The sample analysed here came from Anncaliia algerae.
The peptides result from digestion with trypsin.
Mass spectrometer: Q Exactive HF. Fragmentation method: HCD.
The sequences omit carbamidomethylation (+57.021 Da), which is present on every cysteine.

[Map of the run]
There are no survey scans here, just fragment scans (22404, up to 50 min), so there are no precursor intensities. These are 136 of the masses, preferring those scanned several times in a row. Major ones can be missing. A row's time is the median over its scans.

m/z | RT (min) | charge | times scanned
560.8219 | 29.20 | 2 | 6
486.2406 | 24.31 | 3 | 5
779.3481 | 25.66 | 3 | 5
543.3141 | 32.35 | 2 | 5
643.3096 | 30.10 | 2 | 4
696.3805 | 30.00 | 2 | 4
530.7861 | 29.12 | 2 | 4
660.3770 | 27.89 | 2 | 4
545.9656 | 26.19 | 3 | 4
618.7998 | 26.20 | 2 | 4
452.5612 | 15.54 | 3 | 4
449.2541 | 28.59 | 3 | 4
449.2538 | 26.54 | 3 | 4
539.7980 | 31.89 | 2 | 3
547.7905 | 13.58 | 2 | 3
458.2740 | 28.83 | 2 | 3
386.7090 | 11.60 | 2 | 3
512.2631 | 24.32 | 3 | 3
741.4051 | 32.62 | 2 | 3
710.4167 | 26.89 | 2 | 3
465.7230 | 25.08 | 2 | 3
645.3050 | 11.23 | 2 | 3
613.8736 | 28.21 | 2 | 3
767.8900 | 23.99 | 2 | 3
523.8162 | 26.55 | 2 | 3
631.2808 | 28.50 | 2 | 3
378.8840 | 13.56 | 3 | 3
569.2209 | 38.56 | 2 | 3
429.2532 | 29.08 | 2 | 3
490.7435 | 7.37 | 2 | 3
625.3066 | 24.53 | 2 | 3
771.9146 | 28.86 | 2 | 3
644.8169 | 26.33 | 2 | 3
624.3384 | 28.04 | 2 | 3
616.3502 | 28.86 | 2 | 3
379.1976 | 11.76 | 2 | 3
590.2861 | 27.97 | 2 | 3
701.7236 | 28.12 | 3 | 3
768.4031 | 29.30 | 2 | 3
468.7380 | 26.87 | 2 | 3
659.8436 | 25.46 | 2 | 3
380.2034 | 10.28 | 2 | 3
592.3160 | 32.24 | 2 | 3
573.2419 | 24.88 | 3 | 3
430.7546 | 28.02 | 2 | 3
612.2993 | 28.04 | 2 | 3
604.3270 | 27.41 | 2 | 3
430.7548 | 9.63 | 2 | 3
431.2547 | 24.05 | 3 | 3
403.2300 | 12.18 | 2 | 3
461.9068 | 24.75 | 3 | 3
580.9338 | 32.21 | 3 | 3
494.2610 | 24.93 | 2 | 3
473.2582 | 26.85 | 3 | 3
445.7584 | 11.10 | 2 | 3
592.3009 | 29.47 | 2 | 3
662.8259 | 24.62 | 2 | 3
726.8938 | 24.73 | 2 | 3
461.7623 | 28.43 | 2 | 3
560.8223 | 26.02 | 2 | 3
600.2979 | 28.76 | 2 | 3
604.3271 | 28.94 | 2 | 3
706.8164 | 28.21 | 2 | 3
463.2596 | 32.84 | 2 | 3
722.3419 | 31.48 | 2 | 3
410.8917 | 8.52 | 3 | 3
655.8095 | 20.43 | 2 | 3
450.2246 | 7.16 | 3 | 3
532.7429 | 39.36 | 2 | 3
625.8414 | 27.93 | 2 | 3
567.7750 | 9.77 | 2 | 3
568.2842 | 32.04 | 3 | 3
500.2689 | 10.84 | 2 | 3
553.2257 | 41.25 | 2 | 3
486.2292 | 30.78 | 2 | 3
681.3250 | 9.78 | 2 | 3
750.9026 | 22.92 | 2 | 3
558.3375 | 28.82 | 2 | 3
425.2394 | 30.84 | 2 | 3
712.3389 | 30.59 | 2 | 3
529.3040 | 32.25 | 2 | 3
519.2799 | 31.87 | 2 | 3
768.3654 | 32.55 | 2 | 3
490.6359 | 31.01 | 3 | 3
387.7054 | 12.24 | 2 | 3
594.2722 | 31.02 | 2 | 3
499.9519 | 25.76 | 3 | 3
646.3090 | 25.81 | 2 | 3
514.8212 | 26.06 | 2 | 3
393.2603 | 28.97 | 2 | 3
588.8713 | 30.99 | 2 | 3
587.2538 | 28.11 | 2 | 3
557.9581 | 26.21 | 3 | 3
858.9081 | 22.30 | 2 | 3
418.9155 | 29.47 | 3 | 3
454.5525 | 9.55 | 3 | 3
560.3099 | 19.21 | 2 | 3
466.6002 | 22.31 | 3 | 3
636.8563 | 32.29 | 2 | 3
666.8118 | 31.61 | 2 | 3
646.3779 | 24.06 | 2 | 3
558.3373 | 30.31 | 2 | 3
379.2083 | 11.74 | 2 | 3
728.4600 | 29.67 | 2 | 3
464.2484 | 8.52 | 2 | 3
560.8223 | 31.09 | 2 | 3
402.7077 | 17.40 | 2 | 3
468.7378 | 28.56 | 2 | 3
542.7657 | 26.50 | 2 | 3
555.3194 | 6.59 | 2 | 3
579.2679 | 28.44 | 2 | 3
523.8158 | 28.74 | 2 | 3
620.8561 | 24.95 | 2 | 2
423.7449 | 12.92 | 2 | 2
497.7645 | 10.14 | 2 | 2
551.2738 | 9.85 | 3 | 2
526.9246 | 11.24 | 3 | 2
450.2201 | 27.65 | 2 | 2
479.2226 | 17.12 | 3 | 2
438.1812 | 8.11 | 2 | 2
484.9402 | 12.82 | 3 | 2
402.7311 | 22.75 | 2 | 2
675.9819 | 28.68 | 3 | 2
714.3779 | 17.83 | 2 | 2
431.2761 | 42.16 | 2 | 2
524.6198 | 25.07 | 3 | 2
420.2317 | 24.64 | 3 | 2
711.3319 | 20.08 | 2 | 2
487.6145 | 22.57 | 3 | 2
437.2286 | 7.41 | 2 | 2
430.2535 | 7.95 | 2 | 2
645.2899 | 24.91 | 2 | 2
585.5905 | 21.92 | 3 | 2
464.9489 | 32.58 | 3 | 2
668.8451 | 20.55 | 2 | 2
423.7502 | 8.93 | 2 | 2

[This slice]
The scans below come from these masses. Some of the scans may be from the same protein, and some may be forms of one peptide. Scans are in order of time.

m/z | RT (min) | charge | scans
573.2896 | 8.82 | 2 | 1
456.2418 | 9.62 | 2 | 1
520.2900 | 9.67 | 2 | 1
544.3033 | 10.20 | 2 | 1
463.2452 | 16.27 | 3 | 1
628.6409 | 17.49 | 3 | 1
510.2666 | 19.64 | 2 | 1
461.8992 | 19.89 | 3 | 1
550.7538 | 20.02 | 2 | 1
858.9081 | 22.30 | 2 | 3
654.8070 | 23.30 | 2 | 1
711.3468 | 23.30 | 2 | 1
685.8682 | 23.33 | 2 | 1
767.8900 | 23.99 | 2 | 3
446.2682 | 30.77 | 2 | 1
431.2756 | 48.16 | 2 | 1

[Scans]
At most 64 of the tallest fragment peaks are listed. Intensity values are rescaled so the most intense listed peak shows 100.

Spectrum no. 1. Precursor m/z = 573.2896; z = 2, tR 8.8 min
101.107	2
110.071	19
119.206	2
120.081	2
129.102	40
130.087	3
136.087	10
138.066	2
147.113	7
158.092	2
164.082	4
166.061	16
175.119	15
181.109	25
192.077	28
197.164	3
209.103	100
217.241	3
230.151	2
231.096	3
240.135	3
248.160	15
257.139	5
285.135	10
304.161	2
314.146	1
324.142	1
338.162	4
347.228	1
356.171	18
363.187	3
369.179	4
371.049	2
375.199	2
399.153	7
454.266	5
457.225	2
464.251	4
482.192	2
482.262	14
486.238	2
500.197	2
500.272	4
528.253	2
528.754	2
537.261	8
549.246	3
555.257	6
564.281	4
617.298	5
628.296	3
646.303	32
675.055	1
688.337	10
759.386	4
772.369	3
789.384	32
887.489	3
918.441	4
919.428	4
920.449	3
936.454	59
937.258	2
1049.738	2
Peak identities: 147.113 y1; 248.160 y2; 363.187 y3; 549.246 y5; 646.303 y6; 759.386 y7; 887.489 y8; 500.272 b4; 129.102 y1-H2O; 130.087 y1-NH3; 230.151 y2-H2O; 628.296 y6-H2O; 369.179 b3-H2O; 482.262 b4-H2O; 231.096 a2; 564.281 p-H2O²⁺; 101.107 Imm-K
Best candidate: EEKLPADDTK - 95%
From: Uncharacterized protein (H312_00434, A0A059F4Y8)

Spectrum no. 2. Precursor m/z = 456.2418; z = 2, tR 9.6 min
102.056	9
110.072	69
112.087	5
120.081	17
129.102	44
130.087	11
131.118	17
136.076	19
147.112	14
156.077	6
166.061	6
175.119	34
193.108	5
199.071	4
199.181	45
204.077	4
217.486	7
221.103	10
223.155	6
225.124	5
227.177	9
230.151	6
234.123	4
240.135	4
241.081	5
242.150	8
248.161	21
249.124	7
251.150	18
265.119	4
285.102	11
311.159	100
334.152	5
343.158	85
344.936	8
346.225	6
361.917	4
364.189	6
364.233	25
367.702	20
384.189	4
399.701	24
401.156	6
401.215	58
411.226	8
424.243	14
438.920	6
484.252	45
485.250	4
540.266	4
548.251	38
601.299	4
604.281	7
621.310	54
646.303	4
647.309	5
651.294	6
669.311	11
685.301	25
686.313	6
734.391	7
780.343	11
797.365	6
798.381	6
Peak identities: 175.119 y1; 401.215 y3; 548.251 y4; 685.301 y5; 343.158 y5²⁺; 399.701 y6²⁺; 227.177 b2; 364.233 b3; 384.189 y3-NH3; 484.252 y4-CH4SO; 621.310 y5-CH4SO; 311.159 y5-CH4SO²⁺; 334.152 y5-H2O²⁺; 734.391 y6-CH4SO; 367.702 y6-CH4SO²⁺; 346.225 b3-H2O; 199.181 a2; 424.243 p-CH4SO²⁺; 223.155 LH-CO internal; 251.150 LH internal; 285.102 HM(+15.99) internal; 102.056 Imm-E; 110.072 Imm-H; 112.087 Imm-R-NH3
Best candidate: ILHM(+15.99)PER - 98%
From: Uncharacterized protein (H312_00434, A0A059F4Y8)

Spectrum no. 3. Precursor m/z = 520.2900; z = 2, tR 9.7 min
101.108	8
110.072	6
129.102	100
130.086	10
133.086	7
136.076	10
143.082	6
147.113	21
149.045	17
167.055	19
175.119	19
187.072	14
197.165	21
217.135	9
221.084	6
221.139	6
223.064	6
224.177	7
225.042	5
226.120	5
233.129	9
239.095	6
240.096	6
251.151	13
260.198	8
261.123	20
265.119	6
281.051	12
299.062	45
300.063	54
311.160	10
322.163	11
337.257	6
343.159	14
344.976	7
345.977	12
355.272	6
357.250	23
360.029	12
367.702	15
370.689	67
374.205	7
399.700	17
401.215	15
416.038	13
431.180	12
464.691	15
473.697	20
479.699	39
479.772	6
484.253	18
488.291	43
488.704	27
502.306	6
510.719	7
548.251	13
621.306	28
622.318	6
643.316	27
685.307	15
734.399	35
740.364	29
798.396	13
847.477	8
Against scan 2, the neutral mass is about 128.10 Da heavier. Shared peaks include scan 2's y1, y3, y4, y5, y5²⁺ and y6²⁺. Shifted by that mass: that scan's b2 to 355.272 (b3 here).
Peak identities: 175.119 y1; 401.215 y3; 548.251 y4; 685.307 y5; 343.159 y5²⁺; 798.396 y6; 399.700 y6²⁺; 355.272 b3; 484.253 y4-CH4SO; 311.160 y5-CH4SO²⁺; 734.399 y6-CH4SO; 367.702 y6-CH4SO²⁺; 847.477 y7-CH4SO; 224.177 b2-H2O; 337.257 b3-H2O; 101.108 a1; 488.291 p-CH4SO²⁺; 110.072 Imm-H
Best candidate: KILHM(+15.99)PER - 85% or something unlisted - 15%
From: Uncharacterized protein (H312_00434, A0A059F4Y8)

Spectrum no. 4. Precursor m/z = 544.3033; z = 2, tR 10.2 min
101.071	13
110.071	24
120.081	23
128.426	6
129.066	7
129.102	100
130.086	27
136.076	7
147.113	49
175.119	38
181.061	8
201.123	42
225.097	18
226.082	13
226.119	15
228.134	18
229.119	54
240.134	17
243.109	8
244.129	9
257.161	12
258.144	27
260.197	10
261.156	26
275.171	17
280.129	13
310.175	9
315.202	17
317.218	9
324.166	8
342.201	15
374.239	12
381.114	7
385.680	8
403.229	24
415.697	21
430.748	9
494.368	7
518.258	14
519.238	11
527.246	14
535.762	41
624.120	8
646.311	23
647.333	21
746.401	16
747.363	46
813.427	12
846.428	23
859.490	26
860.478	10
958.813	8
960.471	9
Peak identities: 147.113 y1; 275.171 y2; 519.238 y4; 647.333 y5; 324.166 y5²⁺; 746.401 y6; 859.490 y7; 229.119 b2; 342.201 b3; 813.427 b7; 129.102 y1-H2O; 130.086 y1-NH3; 257.161 y2-H2O; 258.144 y2-NH3; 201.123 a2; 101.071 Imm-Q
Best candidate: VELVKEDQK - 99%
From: Uncharacterized protein (H312_03514, A0A059EW76)

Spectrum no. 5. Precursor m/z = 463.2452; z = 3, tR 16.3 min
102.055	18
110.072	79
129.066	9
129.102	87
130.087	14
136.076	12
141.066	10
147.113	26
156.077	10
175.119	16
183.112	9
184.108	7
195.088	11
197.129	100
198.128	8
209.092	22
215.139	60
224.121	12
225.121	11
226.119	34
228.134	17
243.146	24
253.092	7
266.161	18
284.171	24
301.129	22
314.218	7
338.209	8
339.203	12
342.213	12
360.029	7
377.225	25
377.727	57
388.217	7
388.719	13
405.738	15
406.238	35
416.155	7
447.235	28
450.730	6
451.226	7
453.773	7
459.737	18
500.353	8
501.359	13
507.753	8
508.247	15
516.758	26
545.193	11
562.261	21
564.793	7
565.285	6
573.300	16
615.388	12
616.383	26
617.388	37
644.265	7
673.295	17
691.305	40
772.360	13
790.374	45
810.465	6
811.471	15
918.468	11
Peak identities: 147.113 y1; 284.171 y2; 447.235 y3; 224.121 y3²⁺; 562.261 y4; 691.305 y5; 790.374 y6; 918.468 y7; 459.737 y7²⁺; 516.758 y8²⁺; 573.300 y9²⁺; 129.102 y1-H2O; 130.087 y1-NH3; 266.161 y2-H2O; 673.295 y5-H2O; 772.360 y6-H2O; 450.730 y7-H2O²⁺; 451.226 y7-NH3²⁺; 507.753 y8-H2O²⁺; 508.247 y8-NH3²⁺; 564.793 y9-NH3²⁺; 225.121 b2-H2O; 338.209 b3-H2O; 102.055 a1; 215.139 a2; 228.134 LN internal; 243.146 NK internal; 301.129 YH internal; 342.213 NKV internal; 416.155 DYH internal; 110.072 Imm-H; 136.076 Imm-Y
Best candidate: ELLNKVEDYHK - 99%
From: Uncharacterized protein (H312_00434, A0A059F4Y8)

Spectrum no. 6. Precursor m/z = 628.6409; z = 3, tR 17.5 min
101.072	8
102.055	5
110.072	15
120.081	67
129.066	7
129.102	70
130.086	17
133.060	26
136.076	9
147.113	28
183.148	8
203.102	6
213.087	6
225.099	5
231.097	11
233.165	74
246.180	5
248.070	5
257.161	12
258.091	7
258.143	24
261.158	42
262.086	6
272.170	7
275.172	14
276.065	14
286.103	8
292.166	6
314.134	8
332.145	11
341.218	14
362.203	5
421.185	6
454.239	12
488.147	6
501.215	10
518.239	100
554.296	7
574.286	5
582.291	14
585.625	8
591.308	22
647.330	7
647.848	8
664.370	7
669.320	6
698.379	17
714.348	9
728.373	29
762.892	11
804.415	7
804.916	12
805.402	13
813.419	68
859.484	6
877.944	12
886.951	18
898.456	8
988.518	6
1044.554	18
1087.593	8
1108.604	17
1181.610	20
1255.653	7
Compared with scan 4, this peptide measures about 796.31 Da heavier. The peaks in common include scan 4's y1, y2, y5 and y7.
Peak identities: 147.113 y1; 275.172 y2; 647.330 y5; 859.484 y7; 988.518 y8; 1087.593 y9; 804.916 y13²⁺; 276.065 b2; 129.102 y1-H2O; 130.086 y1-NH3; 257.161 y2-H2O; 258.143 y2-NH3; 488.147 b4-H2O; 248.070 a2; 101.072 Imm-Q; 102.055 Imm-E; 136.076 Imm-Y
Best candidate: DCTEYKVELVKEDQK - 90%
From: Uncharacterized protein (H312_03514, A0A059EW76)

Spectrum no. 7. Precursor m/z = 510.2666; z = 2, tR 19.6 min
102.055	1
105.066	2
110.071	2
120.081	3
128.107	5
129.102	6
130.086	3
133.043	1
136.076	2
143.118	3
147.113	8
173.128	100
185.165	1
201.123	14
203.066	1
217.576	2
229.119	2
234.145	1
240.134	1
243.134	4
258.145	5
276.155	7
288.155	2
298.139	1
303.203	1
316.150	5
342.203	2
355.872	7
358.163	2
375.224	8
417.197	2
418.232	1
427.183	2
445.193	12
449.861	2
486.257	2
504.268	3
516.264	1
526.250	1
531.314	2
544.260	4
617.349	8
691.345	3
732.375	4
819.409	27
Peak identities: 147.113 y1; 276.155 y2; 375.224 y3; 504.268 y4; 617.349 y5; 732.375 y6; 819.409 y7; 201.123 b2; 288.155 b3; 516.264 b5; 129.102 y1-H2O; 130.086 y1-NH3; 258.145 y2-H2O; 486.257 y4-H2O; 173.128 a2; 203.066 SD internal; 229.119 DL internal; 243.134 LE internal; 298.139 ISD-H2O internal; 316.150 ISD internal; 342.203 LEV internal; 358.163 DLE internal; 445.193 SDLE internal; 102.055 Imm-E
Best candidate: SISDLEVEK - 99%
From: Uncharacterized protein (H312_02945, A0A059EXS7)

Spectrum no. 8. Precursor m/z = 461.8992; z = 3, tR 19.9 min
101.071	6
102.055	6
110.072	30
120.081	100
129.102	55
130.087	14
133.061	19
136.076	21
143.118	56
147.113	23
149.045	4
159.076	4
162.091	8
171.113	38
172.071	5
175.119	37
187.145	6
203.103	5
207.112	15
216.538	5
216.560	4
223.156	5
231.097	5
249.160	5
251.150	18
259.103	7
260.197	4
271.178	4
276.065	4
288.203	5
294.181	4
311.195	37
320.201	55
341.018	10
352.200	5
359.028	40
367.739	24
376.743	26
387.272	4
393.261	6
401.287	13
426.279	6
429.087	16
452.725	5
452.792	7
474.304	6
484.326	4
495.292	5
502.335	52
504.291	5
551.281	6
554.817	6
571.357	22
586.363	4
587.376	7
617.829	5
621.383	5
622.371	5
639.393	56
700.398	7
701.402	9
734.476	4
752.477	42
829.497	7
Relative to scan 6, this peptide measures about 500.23 Da lighter. Shared peaks include scan 6's b2 and y1. Moved by the same mass, divided by the ion's charge: scan 6's y9 to 587.376 (y5 here), y13²⁺ to 554.817 (y9²⁺ here).
Peak identities: 147.113 y1; 587.376 y5; 504.291 y8²⁺; 554.817 y9²⁺; 276.065 b2; 129.102 y1-H2O; 130.087 y1-NH3; 102.055 Imm-E; 136.076 Imm-Y
Best candidate: DCTEYKVELVK - 90%
From: Uncharacterized protein (H312_03514, A0A059EW76)

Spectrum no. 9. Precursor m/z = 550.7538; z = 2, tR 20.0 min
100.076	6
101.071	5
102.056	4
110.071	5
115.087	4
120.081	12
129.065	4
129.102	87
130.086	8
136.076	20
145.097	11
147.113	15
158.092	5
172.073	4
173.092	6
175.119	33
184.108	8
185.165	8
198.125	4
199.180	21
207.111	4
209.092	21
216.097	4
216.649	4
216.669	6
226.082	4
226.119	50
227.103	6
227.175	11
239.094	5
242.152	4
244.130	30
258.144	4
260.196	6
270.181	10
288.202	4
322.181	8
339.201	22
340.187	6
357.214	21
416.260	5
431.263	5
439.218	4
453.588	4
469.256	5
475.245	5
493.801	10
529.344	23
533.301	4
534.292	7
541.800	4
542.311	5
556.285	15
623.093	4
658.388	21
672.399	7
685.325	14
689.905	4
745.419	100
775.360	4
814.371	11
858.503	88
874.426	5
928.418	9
Peak identities: 175.119 y1; 469.256 y3; 556.285 y4; 685.325 y5; 814.371 y6; 928.418 y7; 173.092 b2; 158.092 y1-NH3; 145.097 a2; 102.056 Imm-E; 120.081 Imm-F
Best candidate: ATNEESFFR - 90%
From: isopentenyl-diphosphate Delta-isomerase (H312_00702, A0A059F3L6)

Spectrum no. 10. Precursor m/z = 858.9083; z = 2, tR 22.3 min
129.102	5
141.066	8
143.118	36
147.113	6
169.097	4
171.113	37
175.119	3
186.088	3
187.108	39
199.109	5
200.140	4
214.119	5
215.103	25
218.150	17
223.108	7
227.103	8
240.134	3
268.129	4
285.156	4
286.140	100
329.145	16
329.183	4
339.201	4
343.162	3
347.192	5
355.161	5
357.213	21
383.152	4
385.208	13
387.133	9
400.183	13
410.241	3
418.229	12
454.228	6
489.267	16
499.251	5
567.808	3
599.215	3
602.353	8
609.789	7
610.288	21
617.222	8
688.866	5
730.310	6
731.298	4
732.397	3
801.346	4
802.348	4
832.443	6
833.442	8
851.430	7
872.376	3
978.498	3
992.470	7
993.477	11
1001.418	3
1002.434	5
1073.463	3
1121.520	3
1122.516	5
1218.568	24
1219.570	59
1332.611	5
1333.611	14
Peak identities: 147.113 y1; 218.150 y2; 347.192 y3; 418.229 y4; 489.267 y5; 602.353 y6; 832.443 y8; 992.470 y9; 1121.520 y10; 1218.568 y11; 609.789 y11²⁺; 1332.611 y12; 171.113 b2; 286.140 b3; 385.208 b4; 499.251 b5; 129.102 y1-H2O; 200.140 y2-H2O; 329.183 y3-H2O; 268.129 b3-H2O; 143.118 a2; 357.213 a4; 187.108 VD-CO internal; 199.109 PE-CO internal; 214.119 VN internal; 215.103 VD internal; 227.103 PE internal; 329.145 DVN internal; 343.162 AAEA internal; 387.133 PEC internal; 617.222 PECTE internal; 730.310 PECTEI internal
Best candidate: AVDVNPECTEIAAEAK - 99%
From: Uncharacterized protein (H312_03514, A0A059EW76)

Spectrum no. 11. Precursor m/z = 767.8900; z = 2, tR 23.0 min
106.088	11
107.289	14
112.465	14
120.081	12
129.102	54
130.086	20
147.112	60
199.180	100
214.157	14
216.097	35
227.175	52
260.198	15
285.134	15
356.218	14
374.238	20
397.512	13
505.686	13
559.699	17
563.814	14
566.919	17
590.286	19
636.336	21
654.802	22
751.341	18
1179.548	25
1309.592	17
Peak identities: 147.112 y1; 260.198 y2; 374.238 y3; 636.336 y5; 1179.548 y10; 590.286 y10²⁺; 654.802 y11²⁺; 227.175 b2; 356.218 b3; 129.102 y1-H2O; 130.086 y1-NH3; 199.180 a2; 120.081 Imm-F
Best candidate: LLEADKNDFDNLK - 99%
From: Uncharacterized protein (H312_00434, A0A059F4Y8)

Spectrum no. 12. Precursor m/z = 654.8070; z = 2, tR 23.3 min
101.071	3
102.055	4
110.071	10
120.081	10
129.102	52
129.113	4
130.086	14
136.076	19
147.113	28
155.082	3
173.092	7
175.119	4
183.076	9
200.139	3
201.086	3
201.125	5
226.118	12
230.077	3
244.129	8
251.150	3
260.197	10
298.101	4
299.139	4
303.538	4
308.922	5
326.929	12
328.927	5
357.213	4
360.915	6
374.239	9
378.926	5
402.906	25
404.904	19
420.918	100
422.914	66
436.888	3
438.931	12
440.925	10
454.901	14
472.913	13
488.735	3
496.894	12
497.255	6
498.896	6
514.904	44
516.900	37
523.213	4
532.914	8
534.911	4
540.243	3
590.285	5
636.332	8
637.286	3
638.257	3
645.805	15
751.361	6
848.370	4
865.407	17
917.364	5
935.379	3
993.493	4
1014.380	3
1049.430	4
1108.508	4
Compared with scan 11, this peptide measures about 226.17 Da lighter. The peaks in common include that scan's y1, y2, y3, y5 and y10²⁺.
Peak identities: 147.113 y1; 260.197 y2; 374.239 y3; 636.332 y5; 751.361 y6; 865.407 y7; 993.493 y8; 497.255 y8²⁺; 1108.508 y9; 590.285 y10²⁺; 201.086 b2; 935.379 b8; 1049.430 b9; 129.102 y1-H2O; 130.086 y1-NH3; 357.213 y3-NH3; 848.370 y7-NH3; 488.735 y8-NH3²⁺; 183.076 b2-H2O; 298.101 b3-H2O; 540.243 b5-H2O; 917.364 b8-H2O; 102.055 a1; 173.092 a2; 645.805 p-H2O²⁺; 120.081 Imm-F
Best candidate: EADKNDFDNLK - 99%
From: Uncharacterized protein (H312_00434, A0A059F4Y8)

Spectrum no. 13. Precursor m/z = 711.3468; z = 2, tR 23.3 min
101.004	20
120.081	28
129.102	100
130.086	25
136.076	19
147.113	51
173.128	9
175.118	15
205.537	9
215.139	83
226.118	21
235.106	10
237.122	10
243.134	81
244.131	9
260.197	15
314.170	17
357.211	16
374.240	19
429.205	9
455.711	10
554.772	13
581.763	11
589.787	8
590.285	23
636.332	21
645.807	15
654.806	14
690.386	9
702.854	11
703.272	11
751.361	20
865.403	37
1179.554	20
Relative to scan 12, the neutral mass is about 113.08 Da heavier. Recurring here: that scan's y1, y2, y3, y5, y6, y7 and y10²⁺. Moved by the same mass: that scan's b2 to 314.170 (b3 here).
Peak identities: 147.113 y1; 260.197 y2; 374.240 y3; 636.332 y5; 751.361 y6; 865.403 y7; 554.772 y9²⁺; 1179.554 y10; 590.285 y10²⁺; 654.806 y11²⁺; 243.134 b2; 314.170 b3; 429.205 b4; 129.102 y1-H2O; 130.086 y1-NH3; 357.211 y3-NH3; 645.807 y11-H2O²⁺; 215.139 a2; 244.131 DK internal; 120.081 Imm-F
Best candidate: LEADKNDFDNLK - 99%
From: Uncharacterized protein (H312_00434, A0A059F4Y8)

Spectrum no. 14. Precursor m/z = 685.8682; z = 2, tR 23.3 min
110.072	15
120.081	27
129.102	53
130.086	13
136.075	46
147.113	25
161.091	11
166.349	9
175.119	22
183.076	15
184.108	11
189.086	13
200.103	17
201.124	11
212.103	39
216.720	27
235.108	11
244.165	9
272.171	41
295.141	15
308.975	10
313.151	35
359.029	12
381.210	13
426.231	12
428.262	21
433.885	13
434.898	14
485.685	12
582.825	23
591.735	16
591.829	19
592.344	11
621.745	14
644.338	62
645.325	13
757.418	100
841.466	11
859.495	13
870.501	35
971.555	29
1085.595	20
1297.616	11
Peak identities: 175.119 y1; 272.171 y2; 428.262 y4; 644.338 y6; 757.418 y7; 870.501 y8; 971.555 y9; 1085.595 y10; 591.829 y11²⁺; 189.086 b2; 582.825 y11-H2O²⁺; 161.091 a2; 184.108 PN-CO internal; 201.124 LS internal; 212.103 PN internal; 295.141 PNT-H2O internal; 313.151 PNT internal; 426.231 PNTI internal
Best candidate: TSPNTILSEGVPR - 99%
From: Uncharacterized protein (H312_03514, A0A059EW76)

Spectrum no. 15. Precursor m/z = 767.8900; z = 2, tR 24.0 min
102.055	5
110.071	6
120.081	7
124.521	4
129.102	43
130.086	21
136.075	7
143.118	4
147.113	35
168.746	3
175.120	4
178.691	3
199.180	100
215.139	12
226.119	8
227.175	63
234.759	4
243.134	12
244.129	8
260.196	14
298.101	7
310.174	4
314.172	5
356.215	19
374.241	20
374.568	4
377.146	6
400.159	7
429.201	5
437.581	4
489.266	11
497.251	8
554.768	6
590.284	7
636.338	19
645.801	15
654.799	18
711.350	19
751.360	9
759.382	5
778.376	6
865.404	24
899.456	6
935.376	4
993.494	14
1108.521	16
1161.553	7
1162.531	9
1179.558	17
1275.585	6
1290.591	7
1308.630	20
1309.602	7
The same precursor as scan 11. Recurring here: scan 11's b3, y1, y2, y3, y5, y10, y10²⁺ and y11²⁺.
Peak identities: 147.113 y1; 260.196 y2; 374.241 y3; 489.266 y4; 636.338 y5; 751.360 y6; 865.404 y7; 993.494 y8; 497.251 y8²⁺; 1108.521 y9; 554.768 y9²⁺; 1179.558 y10; 590.284 y10²⁺; 1308.630 y11; 654.799 y11²⁺; 711.350 y12²⁺; 227.175 b2; 356.215 b3; 899.456 b8; 1161.553 b10; 1275.585 b11; 129.102 y1-H2O; 130.086 y1-NH3; 1162.531 y10-NH3; 1290.591 y11-H2O; 645.801 y11-H2O²⁺; 199.180 a2; 759.382 p-NH3²⁺; 215.139 LE-CO internal; 243.134 LE internal; 244.129 DK internal; 314.172 LEA internal; 377.146 NDF internal; 102.055 Imm-E; 120.081 Imm-F
Best candidate: LLEADKNDFDNLK - 99%
From: Uncharacterized protein (H312_00434, A0A059F4Y8)

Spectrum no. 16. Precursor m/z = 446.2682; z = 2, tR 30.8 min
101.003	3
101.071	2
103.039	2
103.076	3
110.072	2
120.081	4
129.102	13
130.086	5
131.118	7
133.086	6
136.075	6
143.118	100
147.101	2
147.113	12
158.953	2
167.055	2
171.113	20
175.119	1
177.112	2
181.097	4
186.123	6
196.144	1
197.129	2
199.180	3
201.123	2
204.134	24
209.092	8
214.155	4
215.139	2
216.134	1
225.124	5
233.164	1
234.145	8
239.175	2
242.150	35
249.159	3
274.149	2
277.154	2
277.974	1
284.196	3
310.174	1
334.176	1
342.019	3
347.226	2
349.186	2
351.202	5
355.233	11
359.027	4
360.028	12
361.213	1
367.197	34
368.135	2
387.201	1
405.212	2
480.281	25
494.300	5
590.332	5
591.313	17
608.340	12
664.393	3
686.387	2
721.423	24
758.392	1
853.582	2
Peak identities: 147.113 y1; 204.134 y2; 367.197 y3; 480.281 y4; 608.340 y5; 721.423 y6; 361.213 y6²⁺; 171.113 b2; 284.196 b3; 129.102 y1-H2O; 130.086 y1-NH3; 186.123 y2-H2O; 349.186 y3-H2O; 591.313 y5-NH3; 143.118 a2; 214.155 LQ-CO internal; 242.150 LQ internal; 249.159 IY-CO internal; 277.154 IY internal; 334.176 IYG internal; 355.233 ILQ internal; 405.212 QIY internal; 101.071 Imm-Q; 136.075 Imm-Y
Best candidate: GILQIYGK - 95%
From: Glycoside hydrolase family 19 catalytic domain-containing protein (H312_03195, A0A059EWX7)

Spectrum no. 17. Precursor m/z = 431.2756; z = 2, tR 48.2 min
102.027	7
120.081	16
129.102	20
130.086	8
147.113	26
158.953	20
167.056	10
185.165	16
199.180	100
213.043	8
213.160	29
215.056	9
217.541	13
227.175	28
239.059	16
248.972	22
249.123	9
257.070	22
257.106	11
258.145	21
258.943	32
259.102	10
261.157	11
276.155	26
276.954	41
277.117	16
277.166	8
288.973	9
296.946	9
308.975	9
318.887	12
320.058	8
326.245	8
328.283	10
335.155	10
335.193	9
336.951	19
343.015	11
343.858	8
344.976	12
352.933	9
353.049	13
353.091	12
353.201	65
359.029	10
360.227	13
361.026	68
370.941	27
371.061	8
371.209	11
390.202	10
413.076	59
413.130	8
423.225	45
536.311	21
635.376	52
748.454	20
Peak identities: 147.113 y1; 276.155 y2; 423.225 y3; 536.311 y4; 635.376 y5; 748.454 y6; 227.175 b2; 326.245 b3; 129.102 y1-H2O; 130.086 y1-NH3; 258.145 y2-H2O; 199.180 a2; 360.227 VLF internal; 390.202 LFE internal; 120.081 Imm-F
Best candidate: IIVLFEK - 99%
From: Uncharacterized protein (H312_00434, A0A059F4Y8)

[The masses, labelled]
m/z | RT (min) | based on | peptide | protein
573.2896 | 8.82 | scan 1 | EEKLPADDTK | Uncharacterized protein (A0A059F4Y8)
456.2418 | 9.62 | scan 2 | ILHM(+15.99)PER | Uncharacterized protein (A0A059F4Y8)
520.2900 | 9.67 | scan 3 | KILHM(+15.99)PER | Uncharacterized protein (A0A059F4Y8)
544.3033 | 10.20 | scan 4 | VELVKEDQK | Uncharacterized protein (A0A059EW76)
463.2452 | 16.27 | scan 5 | ELLNKVEDYHK | Uncharacterized protein (A0A059F4Y8)
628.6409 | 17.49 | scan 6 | DCTEYKVELVKEDQK | Uncharacterized protein (A0A059EW76)
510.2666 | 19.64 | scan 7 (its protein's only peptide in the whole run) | SISDLEVEK | Uncharacterized protein (A0A059EXS7) (rests on one peptide)
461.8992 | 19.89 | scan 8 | DCTEYKVELVK | Uncharacterized protein (A0A059EW76)
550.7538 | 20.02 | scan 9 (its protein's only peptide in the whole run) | ATNEESFFR | isopentenyl-diphosphate Delta-isomerase (A0A059F3L6) (rests on one peptide)
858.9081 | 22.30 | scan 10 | AVDVNPECTEIAAEAK | Uncharacterized protein (A0A059EW76)
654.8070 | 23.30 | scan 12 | EADKNDFDNLK | Uncharacterized protein (A0A059F4Y8)
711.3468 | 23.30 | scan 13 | LEADKNDFDNLK | Uncharacterized protein (A0A059F4Y8)
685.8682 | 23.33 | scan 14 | TSPNTILSEGVPR | Uncharacterized protein (A0A059EW76)
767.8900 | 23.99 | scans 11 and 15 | LLEADKNDFDNLK | Uncharacterized protein (A0A059F4Y8)
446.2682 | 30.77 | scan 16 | GILQIYGK | Glycoside hydrolase family 19 catalytic domain-containing protein (A0A059EWX7)
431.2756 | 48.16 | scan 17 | IIVLFEK | Uncharacterized protein (A0A059F4Y8)

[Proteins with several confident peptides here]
- Scans 1, 2, 3, 5, 11, 12, 13, 15 and 17: 8 peptides of Uncharacterized protein (H312_00434, A0A059F4Y8). These scans cover residues 80-92, 101-111, 217-231 and 307-316 of its 344 residues.
- Scans 4, 6, 8, 10 and 14: 5 peptides of Uncharacterized protein (H312_03514, A0A059EW76). These scans cover residues 88-118 and 132-144 of its 266 residues.